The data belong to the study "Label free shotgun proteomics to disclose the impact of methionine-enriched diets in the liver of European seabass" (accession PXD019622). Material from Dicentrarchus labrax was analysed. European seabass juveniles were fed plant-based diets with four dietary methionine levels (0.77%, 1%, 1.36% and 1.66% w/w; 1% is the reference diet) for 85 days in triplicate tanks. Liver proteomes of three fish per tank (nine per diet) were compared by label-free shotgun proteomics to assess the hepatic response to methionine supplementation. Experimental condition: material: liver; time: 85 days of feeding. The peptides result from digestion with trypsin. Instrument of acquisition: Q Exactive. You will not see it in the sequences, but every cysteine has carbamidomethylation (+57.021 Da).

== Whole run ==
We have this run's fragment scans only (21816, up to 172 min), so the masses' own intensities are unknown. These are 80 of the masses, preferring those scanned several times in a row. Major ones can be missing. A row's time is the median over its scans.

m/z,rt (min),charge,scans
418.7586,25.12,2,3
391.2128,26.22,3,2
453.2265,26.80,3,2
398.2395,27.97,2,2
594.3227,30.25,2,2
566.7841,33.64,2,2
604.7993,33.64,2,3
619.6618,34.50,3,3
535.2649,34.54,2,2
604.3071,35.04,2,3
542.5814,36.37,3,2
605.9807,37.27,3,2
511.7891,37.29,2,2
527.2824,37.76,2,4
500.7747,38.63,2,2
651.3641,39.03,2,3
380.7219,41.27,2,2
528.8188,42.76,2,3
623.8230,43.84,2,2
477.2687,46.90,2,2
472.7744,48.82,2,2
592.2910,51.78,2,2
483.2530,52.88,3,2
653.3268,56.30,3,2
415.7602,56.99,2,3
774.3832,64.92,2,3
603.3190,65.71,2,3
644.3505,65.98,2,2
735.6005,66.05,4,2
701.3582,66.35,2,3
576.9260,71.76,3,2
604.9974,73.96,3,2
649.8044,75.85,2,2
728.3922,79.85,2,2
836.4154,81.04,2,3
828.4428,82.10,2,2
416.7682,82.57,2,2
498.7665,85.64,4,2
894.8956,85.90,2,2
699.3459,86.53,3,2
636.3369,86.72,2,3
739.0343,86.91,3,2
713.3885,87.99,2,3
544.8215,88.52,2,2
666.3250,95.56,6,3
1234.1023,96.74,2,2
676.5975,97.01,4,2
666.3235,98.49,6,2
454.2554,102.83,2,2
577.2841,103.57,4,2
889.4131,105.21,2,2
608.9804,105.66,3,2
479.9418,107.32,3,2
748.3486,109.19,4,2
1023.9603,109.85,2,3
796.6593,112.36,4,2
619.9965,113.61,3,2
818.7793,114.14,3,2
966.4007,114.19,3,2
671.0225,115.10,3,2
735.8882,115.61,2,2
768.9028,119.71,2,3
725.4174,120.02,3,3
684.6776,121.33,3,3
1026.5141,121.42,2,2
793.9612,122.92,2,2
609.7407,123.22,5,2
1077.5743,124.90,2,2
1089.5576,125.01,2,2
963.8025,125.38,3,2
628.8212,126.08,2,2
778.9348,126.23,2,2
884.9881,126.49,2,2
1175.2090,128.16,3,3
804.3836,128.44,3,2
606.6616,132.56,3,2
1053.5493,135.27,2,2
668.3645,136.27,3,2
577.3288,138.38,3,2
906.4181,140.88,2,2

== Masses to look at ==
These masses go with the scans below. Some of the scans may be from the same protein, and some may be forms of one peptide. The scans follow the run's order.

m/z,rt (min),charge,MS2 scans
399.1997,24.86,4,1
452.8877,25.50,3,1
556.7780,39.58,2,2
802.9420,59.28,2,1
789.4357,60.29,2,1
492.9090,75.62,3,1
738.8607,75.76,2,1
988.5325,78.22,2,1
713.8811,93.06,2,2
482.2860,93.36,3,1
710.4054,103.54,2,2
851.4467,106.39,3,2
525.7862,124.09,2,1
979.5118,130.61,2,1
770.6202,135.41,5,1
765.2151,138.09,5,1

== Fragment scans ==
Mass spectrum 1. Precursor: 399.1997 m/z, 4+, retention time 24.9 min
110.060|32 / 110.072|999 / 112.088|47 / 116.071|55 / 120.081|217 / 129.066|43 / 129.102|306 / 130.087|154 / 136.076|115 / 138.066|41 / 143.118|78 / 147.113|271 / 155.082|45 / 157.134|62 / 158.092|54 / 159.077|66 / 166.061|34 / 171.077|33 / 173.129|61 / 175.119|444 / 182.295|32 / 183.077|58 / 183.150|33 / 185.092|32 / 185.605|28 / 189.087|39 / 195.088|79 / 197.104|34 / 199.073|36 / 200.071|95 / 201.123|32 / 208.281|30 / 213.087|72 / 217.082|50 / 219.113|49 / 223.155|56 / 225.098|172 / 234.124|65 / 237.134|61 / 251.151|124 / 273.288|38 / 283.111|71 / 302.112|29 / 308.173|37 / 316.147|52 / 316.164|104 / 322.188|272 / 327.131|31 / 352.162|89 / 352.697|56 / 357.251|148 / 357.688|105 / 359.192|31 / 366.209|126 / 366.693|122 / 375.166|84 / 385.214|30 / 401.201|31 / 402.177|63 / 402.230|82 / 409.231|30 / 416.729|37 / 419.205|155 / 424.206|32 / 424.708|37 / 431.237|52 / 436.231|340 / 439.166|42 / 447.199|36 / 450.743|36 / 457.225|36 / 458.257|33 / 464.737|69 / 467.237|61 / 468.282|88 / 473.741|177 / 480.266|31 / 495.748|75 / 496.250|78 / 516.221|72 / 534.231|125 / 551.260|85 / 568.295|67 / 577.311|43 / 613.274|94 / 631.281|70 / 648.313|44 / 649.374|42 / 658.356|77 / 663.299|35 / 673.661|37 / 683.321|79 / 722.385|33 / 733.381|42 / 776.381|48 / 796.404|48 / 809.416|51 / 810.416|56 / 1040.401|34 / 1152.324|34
Leading candidate: HSEKIHVDPDNFR
Confidence: 0.65
Other possibilities: HSEKLHVDPDNFR (prob. 0.35)
Source protein: Ba1 globin, like (hbba1, A0A8C4DPK7)
Marked peaks (first sequence):
110.072	imm. H
175.119	y1
436.231	y3
322.188	y2
120.081	imm. F
473.741	b8(2+)
225.098	b2
419.205	y3-17
534.231	y4-17
251.151	int. IH
366.693	b6(2+)
357.688	b6-18(2+)
316.164	b8(3+)
352.162	int. HVD
551.260	y4
213.087	int. DP
631.281	y5-17
464.737	b8-18(2+)
237.134	int. HV
223.155	int. IH-28
158.092	y1-17
316.147	y5-17(2+)
217.082	int. SE
112.088	imm. R-17
648.313	y5
577.311	b5-18
189.087	int. SE-28
199.073	int. SE-18
197.104	a2
185.092	int. DP-28
327.131	int. PDN

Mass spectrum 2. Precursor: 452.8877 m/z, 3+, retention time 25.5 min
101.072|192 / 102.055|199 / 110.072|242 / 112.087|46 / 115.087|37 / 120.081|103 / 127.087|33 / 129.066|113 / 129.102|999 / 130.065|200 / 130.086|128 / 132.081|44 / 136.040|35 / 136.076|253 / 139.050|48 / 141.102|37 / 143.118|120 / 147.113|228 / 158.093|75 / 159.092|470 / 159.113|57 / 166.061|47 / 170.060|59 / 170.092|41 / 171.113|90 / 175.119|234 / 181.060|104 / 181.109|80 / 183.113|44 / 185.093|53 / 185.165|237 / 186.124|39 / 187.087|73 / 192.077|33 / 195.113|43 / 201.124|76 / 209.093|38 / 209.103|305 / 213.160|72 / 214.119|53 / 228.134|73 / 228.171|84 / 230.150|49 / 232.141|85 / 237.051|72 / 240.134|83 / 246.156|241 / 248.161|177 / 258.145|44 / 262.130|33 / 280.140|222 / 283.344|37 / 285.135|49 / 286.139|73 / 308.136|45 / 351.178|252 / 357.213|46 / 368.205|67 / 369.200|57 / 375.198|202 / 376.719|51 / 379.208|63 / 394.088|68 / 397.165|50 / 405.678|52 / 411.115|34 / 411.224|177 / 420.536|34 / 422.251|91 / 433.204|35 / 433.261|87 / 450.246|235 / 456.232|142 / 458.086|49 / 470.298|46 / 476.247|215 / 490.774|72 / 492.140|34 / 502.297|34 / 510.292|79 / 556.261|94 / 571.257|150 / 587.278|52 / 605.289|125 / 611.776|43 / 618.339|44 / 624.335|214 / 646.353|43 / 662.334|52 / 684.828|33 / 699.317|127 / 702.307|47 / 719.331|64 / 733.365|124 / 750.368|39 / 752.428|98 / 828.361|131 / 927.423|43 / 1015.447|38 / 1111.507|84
Leading candidate: NM[Oxidation]DDIKNVYTK
Confidence: 0.99
Source protein: Ba1 globin, like (hbba1, A0A8C4DPK7)
Marked peaks:
129.102	y1-18
136.076	imm. Y
147.113	y1
624.335	y5
411.224	y3
248.161	y2
130.086	y1-17
752.428	y6
433.261	y7(2+)
510.292	y4
490.774	y8(2+)
368.205	y6-17(2+)
376.719	y6(2+)
230.150	y2-18
492.140	b4
Probably co-isolated: GAVIVKEPSVEQDSHGR [z=4] - b2 129.066, y1 175.119, b3 228.134, y2 232.141, y3 369.200, y4 456.232, y5 571.257, y6 699.317, y7 828.361, y8 927.423, y10 1111.507

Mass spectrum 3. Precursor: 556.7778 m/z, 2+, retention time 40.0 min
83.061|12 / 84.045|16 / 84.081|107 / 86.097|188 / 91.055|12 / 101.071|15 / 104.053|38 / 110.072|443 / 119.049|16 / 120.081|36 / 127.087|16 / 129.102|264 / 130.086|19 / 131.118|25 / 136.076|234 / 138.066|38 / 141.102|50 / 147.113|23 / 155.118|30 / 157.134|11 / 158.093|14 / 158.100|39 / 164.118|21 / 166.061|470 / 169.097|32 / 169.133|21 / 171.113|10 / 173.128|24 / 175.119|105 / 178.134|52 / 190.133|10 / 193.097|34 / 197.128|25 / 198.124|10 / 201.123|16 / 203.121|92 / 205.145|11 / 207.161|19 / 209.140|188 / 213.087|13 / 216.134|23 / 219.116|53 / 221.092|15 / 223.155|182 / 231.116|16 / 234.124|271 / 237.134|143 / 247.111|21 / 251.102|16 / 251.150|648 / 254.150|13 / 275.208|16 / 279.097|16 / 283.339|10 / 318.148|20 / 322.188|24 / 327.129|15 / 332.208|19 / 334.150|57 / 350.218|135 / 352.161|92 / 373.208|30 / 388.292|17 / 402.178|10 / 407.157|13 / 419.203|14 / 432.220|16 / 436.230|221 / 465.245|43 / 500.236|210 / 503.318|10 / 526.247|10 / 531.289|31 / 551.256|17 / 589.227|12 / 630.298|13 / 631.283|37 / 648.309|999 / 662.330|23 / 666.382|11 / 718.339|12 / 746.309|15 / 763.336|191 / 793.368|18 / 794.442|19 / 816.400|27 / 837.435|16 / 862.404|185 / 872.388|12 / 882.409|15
Leading candidate: IHVDPDNFR
Confidence: 0.65
Other possibilities: LHVDPDNFR (prob. 0.35)
Source protein: Ba1 globin, like (hbba1, A0A8C4DPK7)
Marked peaks (first sequence):
648.309	y5
251.150	b2
110.072	imm. H
436.230	y3
500.236	y8(2+)
763.336	y6
86.097	imm. L/I
209.140	int. HV-28
862.404	y7
223.155	a2
237.134	int. HV
350.218	b3
175.119	y1
352.161	int. HVD
465.245	b4
631.283	y5-17
120.081	imm. F
322.188	y2
332.208	b3-18
551.256	y4
746.309	y6-17
327.129	int. PDN
419.203	y3-17
158.093	y1-17
630.298	y5-18
213.087	int. DP

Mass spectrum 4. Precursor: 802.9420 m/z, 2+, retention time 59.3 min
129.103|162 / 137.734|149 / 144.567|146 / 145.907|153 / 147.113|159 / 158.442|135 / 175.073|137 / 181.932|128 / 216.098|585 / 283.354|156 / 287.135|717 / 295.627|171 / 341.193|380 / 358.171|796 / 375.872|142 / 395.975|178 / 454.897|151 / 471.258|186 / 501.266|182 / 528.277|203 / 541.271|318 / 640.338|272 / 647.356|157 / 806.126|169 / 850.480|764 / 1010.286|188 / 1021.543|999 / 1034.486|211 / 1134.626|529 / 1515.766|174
Leading candidate: TNAAILGNPLVAEHGK
Confidence: 0.99
Source protein: a variant or close relative of Ba1 globin, like (hbba1, A0A8C4DPK7)
Marked peaks:
1021.543	y10
358.171	b4
850.480	y8
287.135	b3
216.098	b2
1134.626	y11
341.193	y3
541.271	y5
640.338	y6
471.258	b5
129.103	y1-18
147.113	y1

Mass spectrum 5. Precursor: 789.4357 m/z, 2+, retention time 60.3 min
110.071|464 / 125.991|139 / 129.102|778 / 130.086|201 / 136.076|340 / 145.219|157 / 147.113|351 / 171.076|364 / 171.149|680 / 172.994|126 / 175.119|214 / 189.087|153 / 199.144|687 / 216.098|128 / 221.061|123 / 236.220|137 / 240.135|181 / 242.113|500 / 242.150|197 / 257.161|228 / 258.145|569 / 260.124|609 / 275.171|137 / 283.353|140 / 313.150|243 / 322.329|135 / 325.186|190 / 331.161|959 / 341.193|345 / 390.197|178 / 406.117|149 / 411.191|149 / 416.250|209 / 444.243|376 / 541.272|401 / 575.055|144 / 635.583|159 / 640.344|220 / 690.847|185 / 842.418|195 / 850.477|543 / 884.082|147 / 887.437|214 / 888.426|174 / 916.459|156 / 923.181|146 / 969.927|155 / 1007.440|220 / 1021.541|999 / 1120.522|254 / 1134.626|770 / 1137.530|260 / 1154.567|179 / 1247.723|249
Leading candidate: TSAAILGNPLVAEHGK
Confidence: 0.99
Source protein: Ba1 globin, like (hbba1, A0A8C4DPK7)
Marked peaks:
1021.541	y10
331.161	b4
129.102	y1-18
1134.626	y11
260.124	b3
850.477	y8
242.113	b3-18
110.071	imm. H
541.272	y5
444.243	b5
171.076	b2-18
147.113	y1
341.193	y3
313.150	b4-18
640.344	y6
416.250	a5
130.086	y1-17
325.186	int. NPL
189.087	b2

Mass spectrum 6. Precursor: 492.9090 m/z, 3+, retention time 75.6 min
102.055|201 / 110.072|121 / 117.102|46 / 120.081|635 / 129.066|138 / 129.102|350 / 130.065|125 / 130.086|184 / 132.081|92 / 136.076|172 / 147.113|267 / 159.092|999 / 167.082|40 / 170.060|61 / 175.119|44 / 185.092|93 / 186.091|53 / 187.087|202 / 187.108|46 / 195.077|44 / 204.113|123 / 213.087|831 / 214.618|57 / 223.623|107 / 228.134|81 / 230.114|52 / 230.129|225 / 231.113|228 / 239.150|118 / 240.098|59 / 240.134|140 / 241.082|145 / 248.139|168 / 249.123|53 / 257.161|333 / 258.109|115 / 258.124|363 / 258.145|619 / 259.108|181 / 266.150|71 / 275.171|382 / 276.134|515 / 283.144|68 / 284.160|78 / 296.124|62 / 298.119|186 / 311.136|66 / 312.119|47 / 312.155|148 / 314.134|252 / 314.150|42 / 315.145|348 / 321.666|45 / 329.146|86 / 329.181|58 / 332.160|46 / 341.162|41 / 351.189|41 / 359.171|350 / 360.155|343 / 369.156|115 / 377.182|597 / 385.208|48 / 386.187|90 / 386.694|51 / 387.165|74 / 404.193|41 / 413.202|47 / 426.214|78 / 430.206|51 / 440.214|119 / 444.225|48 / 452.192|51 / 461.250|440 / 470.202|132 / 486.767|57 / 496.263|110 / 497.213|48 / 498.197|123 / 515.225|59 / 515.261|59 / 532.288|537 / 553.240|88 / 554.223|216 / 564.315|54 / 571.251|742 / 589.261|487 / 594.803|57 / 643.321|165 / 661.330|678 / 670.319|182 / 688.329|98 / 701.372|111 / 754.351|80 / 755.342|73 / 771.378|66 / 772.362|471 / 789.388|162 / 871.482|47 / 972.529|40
Leading candidate: QFTPDVQEAWQK
Confidence: 0.99
Source protein: Ba1 globin, like (hbba1, A0A8C4DPK7)
Marked peaks:
159.092	imm. W
213.087	int. PD
571.251	b5-18
661.330	y5
120.081	imm. F
258.145	y2-17
377.182	b3
532.288	y4
276.134	b2
589.261	b5
772.362	y6-17
461.250	y3
275.171	y2
258.124	b2-18
359.171	b3-18
129.102	y1-18
315.145	int. WQ
360.155	b3-17
257.161	y2-18
147.113	y1
314.134	int. TPD
231.113	int. FT-18
102.055	imm. E
130.086	y1-17
670.319	b6-18
259.108	b2-17
248.139	a2
643.321	y5-18
789.388	y6
312.155	int. PDV
440.214	int. PDVQ
369.156	int. EAW-18
258.109	int. QE
688.329	b6
185.092	int. PD-28
329.146	int. QEA
228.134	int. VQ
387.165	int. EAW
311.136	int. QEA-18
771.378	y6-18
296.124	int. TPD-18
515.261	y4-17
515.225	int. QEAW
240.098	int. QE-18
249.123	int. FT
230.114	int. QE-28
444.225	y3-17
413.202	int. TPDV

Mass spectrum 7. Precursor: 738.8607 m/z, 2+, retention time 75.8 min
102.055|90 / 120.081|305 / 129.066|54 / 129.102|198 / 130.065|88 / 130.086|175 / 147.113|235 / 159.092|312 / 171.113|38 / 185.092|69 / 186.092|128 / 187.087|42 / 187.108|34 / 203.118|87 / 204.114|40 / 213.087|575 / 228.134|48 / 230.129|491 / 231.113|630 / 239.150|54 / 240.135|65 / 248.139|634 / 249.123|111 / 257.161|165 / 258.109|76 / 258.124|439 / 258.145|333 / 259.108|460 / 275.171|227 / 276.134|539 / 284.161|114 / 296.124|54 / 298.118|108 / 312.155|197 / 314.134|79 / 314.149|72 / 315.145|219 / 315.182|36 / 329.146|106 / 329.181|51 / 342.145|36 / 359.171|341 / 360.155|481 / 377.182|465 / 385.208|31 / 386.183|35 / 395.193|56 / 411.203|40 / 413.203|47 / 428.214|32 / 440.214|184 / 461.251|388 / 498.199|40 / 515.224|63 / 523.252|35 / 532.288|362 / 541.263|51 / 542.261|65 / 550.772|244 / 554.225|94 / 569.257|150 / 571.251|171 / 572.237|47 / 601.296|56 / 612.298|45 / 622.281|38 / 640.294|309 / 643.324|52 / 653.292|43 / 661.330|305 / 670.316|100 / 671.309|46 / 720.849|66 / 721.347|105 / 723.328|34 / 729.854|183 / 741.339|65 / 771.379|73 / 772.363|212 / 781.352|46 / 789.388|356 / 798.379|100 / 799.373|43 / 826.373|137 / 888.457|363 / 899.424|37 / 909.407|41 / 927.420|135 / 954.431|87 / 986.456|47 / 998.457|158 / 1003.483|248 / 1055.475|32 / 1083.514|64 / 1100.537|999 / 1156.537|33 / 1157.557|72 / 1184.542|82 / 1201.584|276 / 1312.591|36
The same neutral mass as scan 6, at another charge and at about the same time. Shared peaks include that scan's b2, b3, y1, y2, y3, y4, y5 and y6.
Leading candidate: QFTPDVQEAWQK
Confidence: 0.99
Source protein: Ba1 globin, like (hbba1, A0A8C4DPK7)
Marked peaks:
1100.537	y9
248.139	a2
231.113	int. FT-18
213.087	int. PD
276.134	b2
360.155	b3-17
377.182	b3
259.108	b2-17
258.124	b2-18
461.251	y3
888.457	y7
532.288	y4
789.388	y6
359.171	b3-18
258.145	y2-17
159.092	imm. W
640.294	int. PDVQEA
661.330	y5
120.081	imm. F
1201.584	y10
1003.483	y8
550.772	y9(2+)
147.113	y1
275.171	y2
315.145	int. WQ
772.363	y6-17
129.102	y1-18
312.155	int. PDV
440.214	int. PDVQ
729.854	prec-18(2+)
130.086	y1-17
571.251	b5-18
257.161	y2-18
998.457	b9-18
569.257	int. PDVQE
927.420	b8-18
249.123	int. FT
329.146	int. QEA
798.379	b7-18
670.316	b6-18
102.055	imm. E
1184.542	b10-18
314.134	int. TPD
258.109	int. QE
771.379	y6-18
185.092	int. PD-28
542.261	y9-17(2+)
1083.514	y9-17
515.224	int. QEAW
601.296	y10(2+)
296.124	int. TPD-18
643.324	y5-18
228.134	int. VQ
413.203	int. TPDV
986.456	y8-17
572.237	b5-17
671.309	b6-17
1312.591	b11-18
386.183	int. AWQ
428.214	int. VQEA

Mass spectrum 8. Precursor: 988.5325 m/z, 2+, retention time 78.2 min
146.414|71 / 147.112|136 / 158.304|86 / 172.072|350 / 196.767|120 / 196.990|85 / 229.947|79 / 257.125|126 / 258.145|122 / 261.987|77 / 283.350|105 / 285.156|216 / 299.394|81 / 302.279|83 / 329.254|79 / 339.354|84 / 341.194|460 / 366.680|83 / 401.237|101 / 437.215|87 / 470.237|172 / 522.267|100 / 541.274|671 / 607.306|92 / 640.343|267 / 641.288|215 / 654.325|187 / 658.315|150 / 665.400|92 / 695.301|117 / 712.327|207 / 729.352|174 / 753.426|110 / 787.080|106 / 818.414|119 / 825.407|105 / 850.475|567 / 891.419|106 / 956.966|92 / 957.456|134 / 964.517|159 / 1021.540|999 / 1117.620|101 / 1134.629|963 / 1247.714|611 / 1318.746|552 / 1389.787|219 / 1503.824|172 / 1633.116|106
Compared with scan 4, the neutral mass is about 371.18 Da heavier. The peaks in common include scan 4's y1, y3, y5, y6, y8, y10 and y11. Shifted by that mass: that scan's b3 to 658.315 (b7 here), b4 to 729.352 (b8 here).
Leading candidate: GNLSTNAAILGNPLVAEHGK
Confidence: 0.99
Source protein: a variant or close relative of Ba1 globin, like (hbba1, A0A8C4DPK7)
Marked peaks:
1021.540	y10
1134.629	y11
541.274	y5
1247.714	y12
850.475	y8
1318.746	y13
341.194	y3
172.072	b2
640.343	y6
1389.787	y14
285.156	b3
641.288	b7-17
712.327	b8-17
729.352	b8
470.237	y4
1503.824	y15
964.517	y9
658.315	b7
147.112	y1
257.125	int. NAA
753.426	y7
825.407	b9-17
437.215	int. VAEH

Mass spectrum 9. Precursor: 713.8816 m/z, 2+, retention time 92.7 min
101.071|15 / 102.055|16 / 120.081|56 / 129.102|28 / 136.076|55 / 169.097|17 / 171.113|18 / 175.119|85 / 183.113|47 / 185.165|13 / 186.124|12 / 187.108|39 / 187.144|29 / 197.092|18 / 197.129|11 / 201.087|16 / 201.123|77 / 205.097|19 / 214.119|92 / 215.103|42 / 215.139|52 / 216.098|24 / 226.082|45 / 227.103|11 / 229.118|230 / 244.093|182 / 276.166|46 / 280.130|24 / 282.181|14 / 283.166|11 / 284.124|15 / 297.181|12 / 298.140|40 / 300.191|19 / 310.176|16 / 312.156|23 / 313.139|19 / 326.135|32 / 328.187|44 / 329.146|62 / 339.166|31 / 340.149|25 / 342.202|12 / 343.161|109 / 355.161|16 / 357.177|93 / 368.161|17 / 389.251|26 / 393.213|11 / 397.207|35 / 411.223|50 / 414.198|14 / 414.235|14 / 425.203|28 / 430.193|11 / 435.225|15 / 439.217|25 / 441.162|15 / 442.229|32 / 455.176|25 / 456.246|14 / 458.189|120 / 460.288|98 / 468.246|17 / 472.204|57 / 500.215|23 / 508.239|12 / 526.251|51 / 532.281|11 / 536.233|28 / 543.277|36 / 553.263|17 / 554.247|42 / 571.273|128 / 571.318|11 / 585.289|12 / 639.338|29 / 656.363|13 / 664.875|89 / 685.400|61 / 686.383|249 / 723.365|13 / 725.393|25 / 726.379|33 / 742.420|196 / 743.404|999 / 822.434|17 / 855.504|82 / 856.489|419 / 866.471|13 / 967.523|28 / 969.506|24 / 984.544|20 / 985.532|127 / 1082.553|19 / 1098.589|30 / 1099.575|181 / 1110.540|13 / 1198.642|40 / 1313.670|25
Leading candidate: IDVNEIGPQ[Deamidated]ALTR
Confidence: 0.95
Source protein: Ba1 globin, like (hbba1, A0A8C4DPK7)
Marked peaks:
743.404	y7
856.489	y8
686.383	y6
229.118	b2
244.093	int. NE
1099.575	y10
571.273	b5
985.532	y9
458.189	int. DVNE
343.161	int. VNE
460.288	y4
357.177	int. NEI
214.119	int. VN
175.119	y1
201.123	a2
329.146	int. DVN
215.139	int. LT
411.223	int. PQ[Deamidated]AL
276.166	y2
226.082	int. NE-18
328.187	b3
554.247	b5-17
215.103	int. DV
1198.642	y11
298.140	int. PQ[Deamidated]A
187.108	int. DV-28
543.277	a5
397.207	int. EIGP
726.379	y7-17
442.229	b4
339.166	int. NEI-18
187.144	int. LT-28
967.523	y9-18
425.203	b4-17
389.251	y3
725.393	y7-18
1313.670	y12
216.098	int. NE-28
300.191	a3
1082.553	y10-17
171.113	int. IG
553.263	b5-18
102.055	imm. E
201.087	int. Q[Deamidated]A
355.161	int. GPQ[Deamidated]A
310.176	b3-18
284.124	int. GPQ[Deamidated]
414.198	int. NEIG
414.235	a4
456.246	int. VNEI
723.365	b7-18
186.124	int. VN-28
197.129	int. LT-18
571.318	y5-18
227.103	int. PQ[Deamidated]

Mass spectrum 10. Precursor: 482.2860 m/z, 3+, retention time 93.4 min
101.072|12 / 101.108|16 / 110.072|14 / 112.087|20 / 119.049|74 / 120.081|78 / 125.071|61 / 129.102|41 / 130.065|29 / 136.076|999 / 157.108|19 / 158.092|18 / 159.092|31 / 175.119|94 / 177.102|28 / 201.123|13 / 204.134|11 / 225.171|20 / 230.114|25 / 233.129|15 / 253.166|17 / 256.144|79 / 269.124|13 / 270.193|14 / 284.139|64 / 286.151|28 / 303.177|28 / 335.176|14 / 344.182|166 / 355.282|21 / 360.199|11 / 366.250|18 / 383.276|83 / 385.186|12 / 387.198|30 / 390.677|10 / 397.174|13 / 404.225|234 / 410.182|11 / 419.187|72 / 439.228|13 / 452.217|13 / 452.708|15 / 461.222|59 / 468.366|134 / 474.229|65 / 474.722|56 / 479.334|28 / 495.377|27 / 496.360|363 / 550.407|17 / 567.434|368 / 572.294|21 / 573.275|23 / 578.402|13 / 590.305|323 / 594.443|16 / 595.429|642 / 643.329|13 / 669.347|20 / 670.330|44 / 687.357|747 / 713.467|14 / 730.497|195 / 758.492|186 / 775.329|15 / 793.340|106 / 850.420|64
Leading candidate: RLLIVYPWTQR
Confidence: 0.99
Source protein: Ba1 globin, like (hbba1, A0A8C4DPK7)
Marked peaks:
136.076	imm. Y
687.357	y5
595.429	b5
567.434	a5
496.360	b4
590.305	y4
404.225	y3
730.497	a6
758.492	b6
344.182	y5(2+)
468.366	a4
175.119	y1
383.276	b3
256.144	int. PW-28
850.420	y6
284.139	int. PW
670.330	y5-17
159.092	imm. W
387.198	y3-17
303.177	y2
286.151	y2-17
479.334	b4-17
230.114	int. TQ
573.275	y4-17
355.282	a3
572.294	y4-18
112.087	imm. R-17
669.347	y5-18
157.108	y1-18
366.250	b3-17
158.092	y1-17
253.166	b2-17
270.193	b2
335.176	y5-18(2+)
578.402	b5-17
101.072	imm. Q
385.186	int. PWT

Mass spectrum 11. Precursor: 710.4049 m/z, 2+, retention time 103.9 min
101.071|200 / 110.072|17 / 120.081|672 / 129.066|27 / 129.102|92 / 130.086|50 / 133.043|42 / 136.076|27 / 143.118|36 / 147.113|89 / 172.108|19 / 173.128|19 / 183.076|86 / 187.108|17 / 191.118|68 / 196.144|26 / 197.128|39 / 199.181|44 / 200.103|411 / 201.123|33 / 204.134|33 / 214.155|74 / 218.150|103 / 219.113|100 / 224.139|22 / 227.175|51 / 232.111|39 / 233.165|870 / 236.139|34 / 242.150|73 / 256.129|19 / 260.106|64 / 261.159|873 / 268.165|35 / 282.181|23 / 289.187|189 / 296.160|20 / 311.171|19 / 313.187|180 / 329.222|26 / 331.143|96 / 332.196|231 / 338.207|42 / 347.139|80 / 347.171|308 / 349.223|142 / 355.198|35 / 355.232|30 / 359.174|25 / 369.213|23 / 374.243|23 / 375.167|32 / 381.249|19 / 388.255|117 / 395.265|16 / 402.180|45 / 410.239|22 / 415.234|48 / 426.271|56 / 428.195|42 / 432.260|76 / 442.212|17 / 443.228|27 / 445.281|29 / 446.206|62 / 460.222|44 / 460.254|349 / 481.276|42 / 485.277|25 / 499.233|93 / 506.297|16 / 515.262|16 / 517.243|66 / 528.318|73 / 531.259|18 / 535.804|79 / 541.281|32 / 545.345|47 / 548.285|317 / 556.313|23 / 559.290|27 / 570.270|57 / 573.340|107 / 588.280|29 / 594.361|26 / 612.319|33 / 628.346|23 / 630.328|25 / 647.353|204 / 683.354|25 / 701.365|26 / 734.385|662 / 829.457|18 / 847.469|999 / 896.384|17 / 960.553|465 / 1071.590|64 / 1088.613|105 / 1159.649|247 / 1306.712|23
Leading candidate: IFAQIISVCVAAK
Confidence: 0.99
Source protein: Ba1 globin, like (hbba1, A0A8C4DPK7)
Marked peaks:
847.469	y8
261.159	b2
233.165	a2
120.081	imm. F
734.385	y7
960.553	y9
200.103	int. AQ
460.254	b4
548.285	y5
347.171	int. FAQ
1159.649	y11
332.196	b3
647.353	y6
101.071	imm. Q
289.187	y3
313.187	int. AQI
388.255	y4
573.340	b5
1088.613	y10
218.150	y2
219.113	int. FA
331.143	int. CVA
129.102	y1-18
147.113	y1
347.139	int. SVC
535.804	y10-18(2+)
432.260	a4
214.155	int. QI-28
242.150	int. QI
191.118	int. FA-28
1071.590	y10-17
260.106	int. VC
446.206	int. SVCV
426.271	int. AQII
227.175	int. II
130.086	y1-17
415.234	y8-18(2+)
545.345	a5
402.180	int. CVAA
460.222	int. ISVC
199.181	int. II-28
133.043	imm. C(cam)
232.111	int. VC-28
201.123	y2-17
355.232	int. QII
443.228	b4-17
630.328	y6-17
359.174	int. VCV
1306.712	y12
556.313	b5-17
172.108	int. AQ-28
531.259	y5-17
829.457	y8-18
187.108	int. SV

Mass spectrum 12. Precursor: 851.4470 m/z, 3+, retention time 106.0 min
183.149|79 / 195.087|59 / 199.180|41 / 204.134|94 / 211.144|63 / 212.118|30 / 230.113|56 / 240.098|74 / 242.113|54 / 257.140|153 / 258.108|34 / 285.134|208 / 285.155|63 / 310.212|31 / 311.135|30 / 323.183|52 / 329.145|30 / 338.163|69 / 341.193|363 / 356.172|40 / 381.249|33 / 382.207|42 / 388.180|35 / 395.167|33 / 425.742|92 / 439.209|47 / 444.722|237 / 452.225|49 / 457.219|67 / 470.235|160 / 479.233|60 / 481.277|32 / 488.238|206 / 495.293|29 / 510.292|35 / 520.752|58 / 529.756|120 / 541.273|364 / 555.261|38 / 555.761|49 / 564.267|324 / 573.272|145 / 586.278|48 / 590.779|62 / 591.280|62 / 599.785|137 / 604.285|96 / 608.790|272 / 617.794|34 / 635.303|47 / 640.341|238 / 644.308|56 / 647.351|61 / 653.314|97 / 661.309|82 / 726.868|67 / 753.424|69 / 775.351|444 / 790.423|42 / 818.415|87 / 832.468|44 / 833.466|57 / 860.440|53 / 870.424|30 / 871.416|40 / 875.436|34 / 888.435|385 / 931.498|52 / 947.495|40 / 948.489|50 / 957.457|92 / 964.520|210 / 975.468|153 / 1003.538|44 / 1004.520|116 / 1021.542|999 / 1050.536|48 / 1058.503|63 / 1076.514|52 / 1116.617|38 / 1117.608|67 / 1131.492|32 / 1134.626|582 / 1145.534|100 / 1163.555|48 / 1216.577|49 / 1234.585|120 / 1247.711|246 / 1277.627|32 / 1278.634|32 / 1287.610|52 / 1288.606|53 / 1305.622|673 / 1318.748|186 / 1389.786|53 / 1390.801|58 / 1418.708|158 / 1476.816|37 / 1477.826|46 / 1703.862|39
Against scan 5, this peptide measures about 974.46 Da heavier. The peaks in common include scan 5's y3, y5, y6, y10 and y11. Moved by the same mass: that scan's b2 to 1163.555 (b11 here), b3 to 1234.585 (b12 here), b4 to 1305.622 (b13 here), b5 to 1418.708 (b14 here).
Leading candidate: HFATFGNLSTSAAILGNPLVAEHGK
Confidence: 0.99
Source protein: Ba1 globin, like (hbba1, A0A8C4DPK7)
Marked peaks:
1021.542	y10
1305.622	b13
1134.626	y11
775.351	b7
888.435	b8
541.273	y5
341.193	y3
608.790	b12-18(2+)
1247.711	y12
640.341	y6
444.722	b8(2+)
964.520	y9
285.134	b2
488.238	b9(2+)
1318.748	y13
470.235	y4
1418.708	b14
257.140	a2
975.468	b9
573.272	b11-18(2+)
1234.585	b12
529.756	b10-18(2+)
1004.520	y10-17
1145.534	b11-18
653.314	b13(2+)
604.285	b5
204.134	y2
425.742	y8(2+)
957.457	b9-18
661.309	b6
183.149	int. PL-28
753.424	y7
338.163	b3-18
457.219	b4
1117.608	y11-17
211.144	int. PL
285.155	int. GNL
1058.503	b10-18
647.351	int. PLVAEH
479.233	b9-18(2+)
195.087	int. HG
1390.801	y14 M+1
230.113	int. SAA
644.308	b13-18(2+)
1288.606	b13-17
1389.786	y14
860.440	a8
323.183	y3-18
1287.610	b13-18
1076.514	b10
948.489	b19-17(2+)
452.225	y4-18
1216.577	b12-18
586.278	b5-18
1163.555	b11
439.209	b4-18
1477.826	y15 M+1
1003.538	y10-18
832.468	y8-18
382.207	int. LGNP
356.172	b3
871.416	b8-17
947.495	y9-17
1116.617	y11-18
1476.816	y15
510.292	int. PLVAE
388.180	b7(2+)
617.794	b12(2+)
381.249	int. PLVA
395.167	int. AEHG
1278.634	a13 M+1
1277.627	a13
310.212	int. PLV
870.424	b8-18

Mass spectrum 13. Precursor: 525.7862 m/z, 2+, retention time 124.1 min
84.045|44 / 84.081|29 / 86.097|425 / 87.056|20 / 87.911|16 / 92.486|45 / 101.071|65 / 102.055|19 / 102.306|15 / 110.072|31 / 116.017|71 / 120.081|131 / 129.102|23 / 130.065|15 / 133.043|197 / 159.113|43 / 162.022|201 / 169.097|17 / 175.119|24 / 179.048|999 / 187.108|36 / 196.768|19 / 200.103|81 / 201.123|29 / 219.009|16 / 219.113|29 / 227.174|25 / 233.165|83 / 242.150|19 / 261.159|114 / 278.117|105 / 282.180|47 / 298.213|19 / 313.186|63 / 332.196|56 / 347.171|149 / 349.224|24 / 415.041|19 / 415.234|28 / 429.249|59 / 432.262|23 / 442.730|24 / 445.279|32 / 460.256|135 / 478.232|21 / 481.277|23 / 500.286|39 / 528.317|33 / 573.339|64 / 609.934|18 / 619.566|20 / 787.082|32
Relative to scan 11, the neutral mass is about 369.24 Da lighter. Shared peaks include scan 11's b2, b3, b4 and b5. Moved by the same mass: that scan's y5 to 179.048 (y1 here), y6 to 278.117 (y2 here), y8 to 478.232 (y4 here).
Leading candidate: IFAQIISVC
Confidence: 0.99
Source protein: Ba1 globin, like (hbba1, A0A8C4DPK7)
Marked peaks:
179.048	y1
86.097	imm. L/I
133.043	imm. C(cam)
347.171	int. FAQ
460.256	b4
120.081	imm. F
261.159	b2
278.117	y2
233.165	a2
200.103	int. AQ
101.071	imm. Q
573.339	b5
313.186	int. AQI
332.196	b3
84.045	imm. Q-17
159.113	int. SV-28
187.108	int. SV
219.113	int. FA
201.123	int. IS
227.174	int. II
432.262	a4
478.232	y4
242.150	int. QI
169.097	int. SV-18

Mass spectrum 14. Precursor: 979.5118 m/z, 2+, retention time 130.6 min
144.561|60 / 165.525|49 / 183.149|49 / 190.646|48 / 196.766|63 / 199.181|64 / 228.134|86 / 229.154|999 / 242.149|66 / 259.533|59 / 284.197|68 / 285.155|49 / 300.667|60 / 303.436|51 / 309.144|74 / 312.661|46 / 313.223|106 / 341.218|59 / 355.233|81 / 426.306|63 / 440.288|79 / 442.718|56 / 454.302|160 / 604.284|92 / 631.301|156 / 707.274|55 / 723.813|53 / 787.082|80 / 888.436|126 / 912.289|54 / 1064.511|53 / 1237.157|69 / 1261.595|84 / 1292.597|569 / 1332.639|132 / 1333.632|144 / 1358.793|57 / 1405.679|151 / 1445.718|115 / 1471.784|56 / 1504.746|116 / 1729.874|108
Leading candidate: HFATFGNLSTNAAILGNPL
Confidence: 0.90
Source protein: a variant or close relative of Ba1 globin, like (hbba1, A0A8C4DPK7)
Marked peaks:
229.154	y2
631.301	b12(2+)
1333.632	b13 M+1
1332.639	b13
888.436	b8
1445.718	b14
1729.874	b17
604.284	b5
1261.595	b12
355.233	int. AILG
284.197	int. ILG
285.155	int. GNL

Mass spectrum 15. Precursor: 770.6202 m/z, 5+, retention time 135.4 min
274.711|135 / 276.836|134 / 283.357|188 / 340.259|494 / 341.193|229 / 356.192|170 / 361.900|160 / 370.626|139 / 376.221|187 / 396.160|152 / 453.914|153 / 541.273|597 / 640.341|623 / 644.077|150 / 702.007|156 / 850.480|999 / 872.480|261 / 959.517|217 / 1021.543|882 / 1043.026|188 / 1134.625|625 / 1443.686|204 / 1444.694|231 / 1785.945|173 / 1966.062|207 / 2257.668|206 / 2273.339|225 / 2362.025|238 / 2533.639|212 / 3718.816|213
Relative to scan 8, this peptide measures about 1873.01 Da heavier. Recurring here: that scan's y3, y5, y6, y8, y10 and y11.
Leading candidate: LLIVYPWTQRHFATFGNLSTNAAILGNPLVAEHGK
Confidence: 0.60
Source protein: a variant or close relative of Ba1 globin, like (hbba1, A0A8C4DPK7), if the peptide is right
Marked peaks:
850.480	y8
1021.543	y10
1134.625	y11
640.341	y6
541.273	y5
340.259	b3
341.193	y3
376.221	int. IVY

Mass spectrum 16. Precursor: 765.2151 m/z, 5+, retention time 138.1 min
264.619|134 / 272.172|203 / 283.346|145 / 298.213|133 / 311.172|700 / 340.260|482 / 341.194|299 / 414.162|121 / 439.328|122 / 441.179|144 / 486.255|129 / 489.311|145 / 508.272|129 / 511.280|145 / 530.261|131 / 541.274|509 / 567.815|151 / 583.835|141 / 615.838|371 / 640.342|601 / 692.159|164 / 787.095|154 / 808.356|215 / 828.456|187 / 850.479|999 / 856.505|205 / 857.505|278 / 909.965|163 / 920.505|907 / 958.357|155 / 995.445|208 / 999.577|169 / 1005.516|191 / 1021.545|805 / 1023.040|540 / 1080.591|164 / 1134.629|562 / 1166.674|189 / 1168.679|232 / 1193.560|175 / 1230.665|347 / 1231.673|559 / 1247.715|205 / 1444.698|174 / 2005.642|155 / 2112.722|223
Against scan 12, the neutral mass is about 1269.72 Da heavier. The peaks in common include that scan's y3, y5, y6, y10, y11 and y12. Moved by the same mass, divided by the ion's charge: that scan's b7(2+) to 1023.040 (b17(2+) here).
Leading candidate: LLIVYPWTQRHFATFGNLSTSAAILGNPLVAEHGK
Confidence: 0.90
Source protein: Ba1 globin, like (hbba1, A0A8C4DPK7)
Marked peaks:
850.479	y8
1021.545	y10
640.342	y6
1134.629	y11
1023.040	b17(2+)
541.274	y5
340.260	b3
341.194	y3
1247.715	y12
567.815	y11(2+)
511.280	y10(2+)
489.311	int. LIVY
298.213	int. AIL
439.328	b4

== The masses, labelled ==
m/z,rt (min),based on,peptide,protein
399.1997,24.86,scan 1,HSEKIHVDPDNFR (I or L uncertain),hbba1
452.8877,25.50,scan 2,NM[Oxidation]DDIKNVYTK,hbba1
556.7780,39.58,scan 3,IHVDPDNFR (I or L uncertain),hbba1
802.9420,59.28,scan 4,TNAAILGNPLVAEHGK,a variant or close relative of hbba1
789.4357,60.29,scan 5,TSAAILGNPLVAEHGK,hbba1
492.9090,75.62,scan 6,QFTPDVQEAWQK,hbba1
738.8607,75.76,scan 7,QFTPDVQEAWQK,hbba1
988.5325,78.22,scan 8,GNLSTNAAILGNPLVAEHGK,a variant or close relative of hbba1
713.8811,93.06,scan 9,IDVNEIGPQ[Deamidated]ALTR,hbba1
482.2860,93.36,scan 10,RLLIVYPWTQR,hbba1
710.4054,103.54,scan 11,IFAQIISVCVAAK,hbba1
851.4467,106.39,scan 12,HFATFGNLSTSAAILGNPLVAEHGK,hbba1
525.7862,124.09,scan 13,IFAQIISVC,hbba1
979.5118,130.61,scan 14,HFATFGNLSTNAAILGNPL,a variant or close relative of hbba1
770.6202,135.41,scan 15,LLIVYPWTQRHFATFGNLSTNAAILGNPLVAEHGK (uncertain),"a variant or close relative of hbba1, if the peptide is right"
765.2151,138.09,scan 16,LLIVYPWTQRHFATFGNLSTSAAILGNPLVAEHGK,hbba1

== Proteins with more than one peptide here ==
- Scans 1, 2, 3, 4, 5, 6, 7, 8, 9, 10, 11, 12, 13, 14 and 16: 14 peptides of Ba1 globin, like (hbba1, A0A8C4DPK7) or of its close relatives. Scan 15 may belong here too.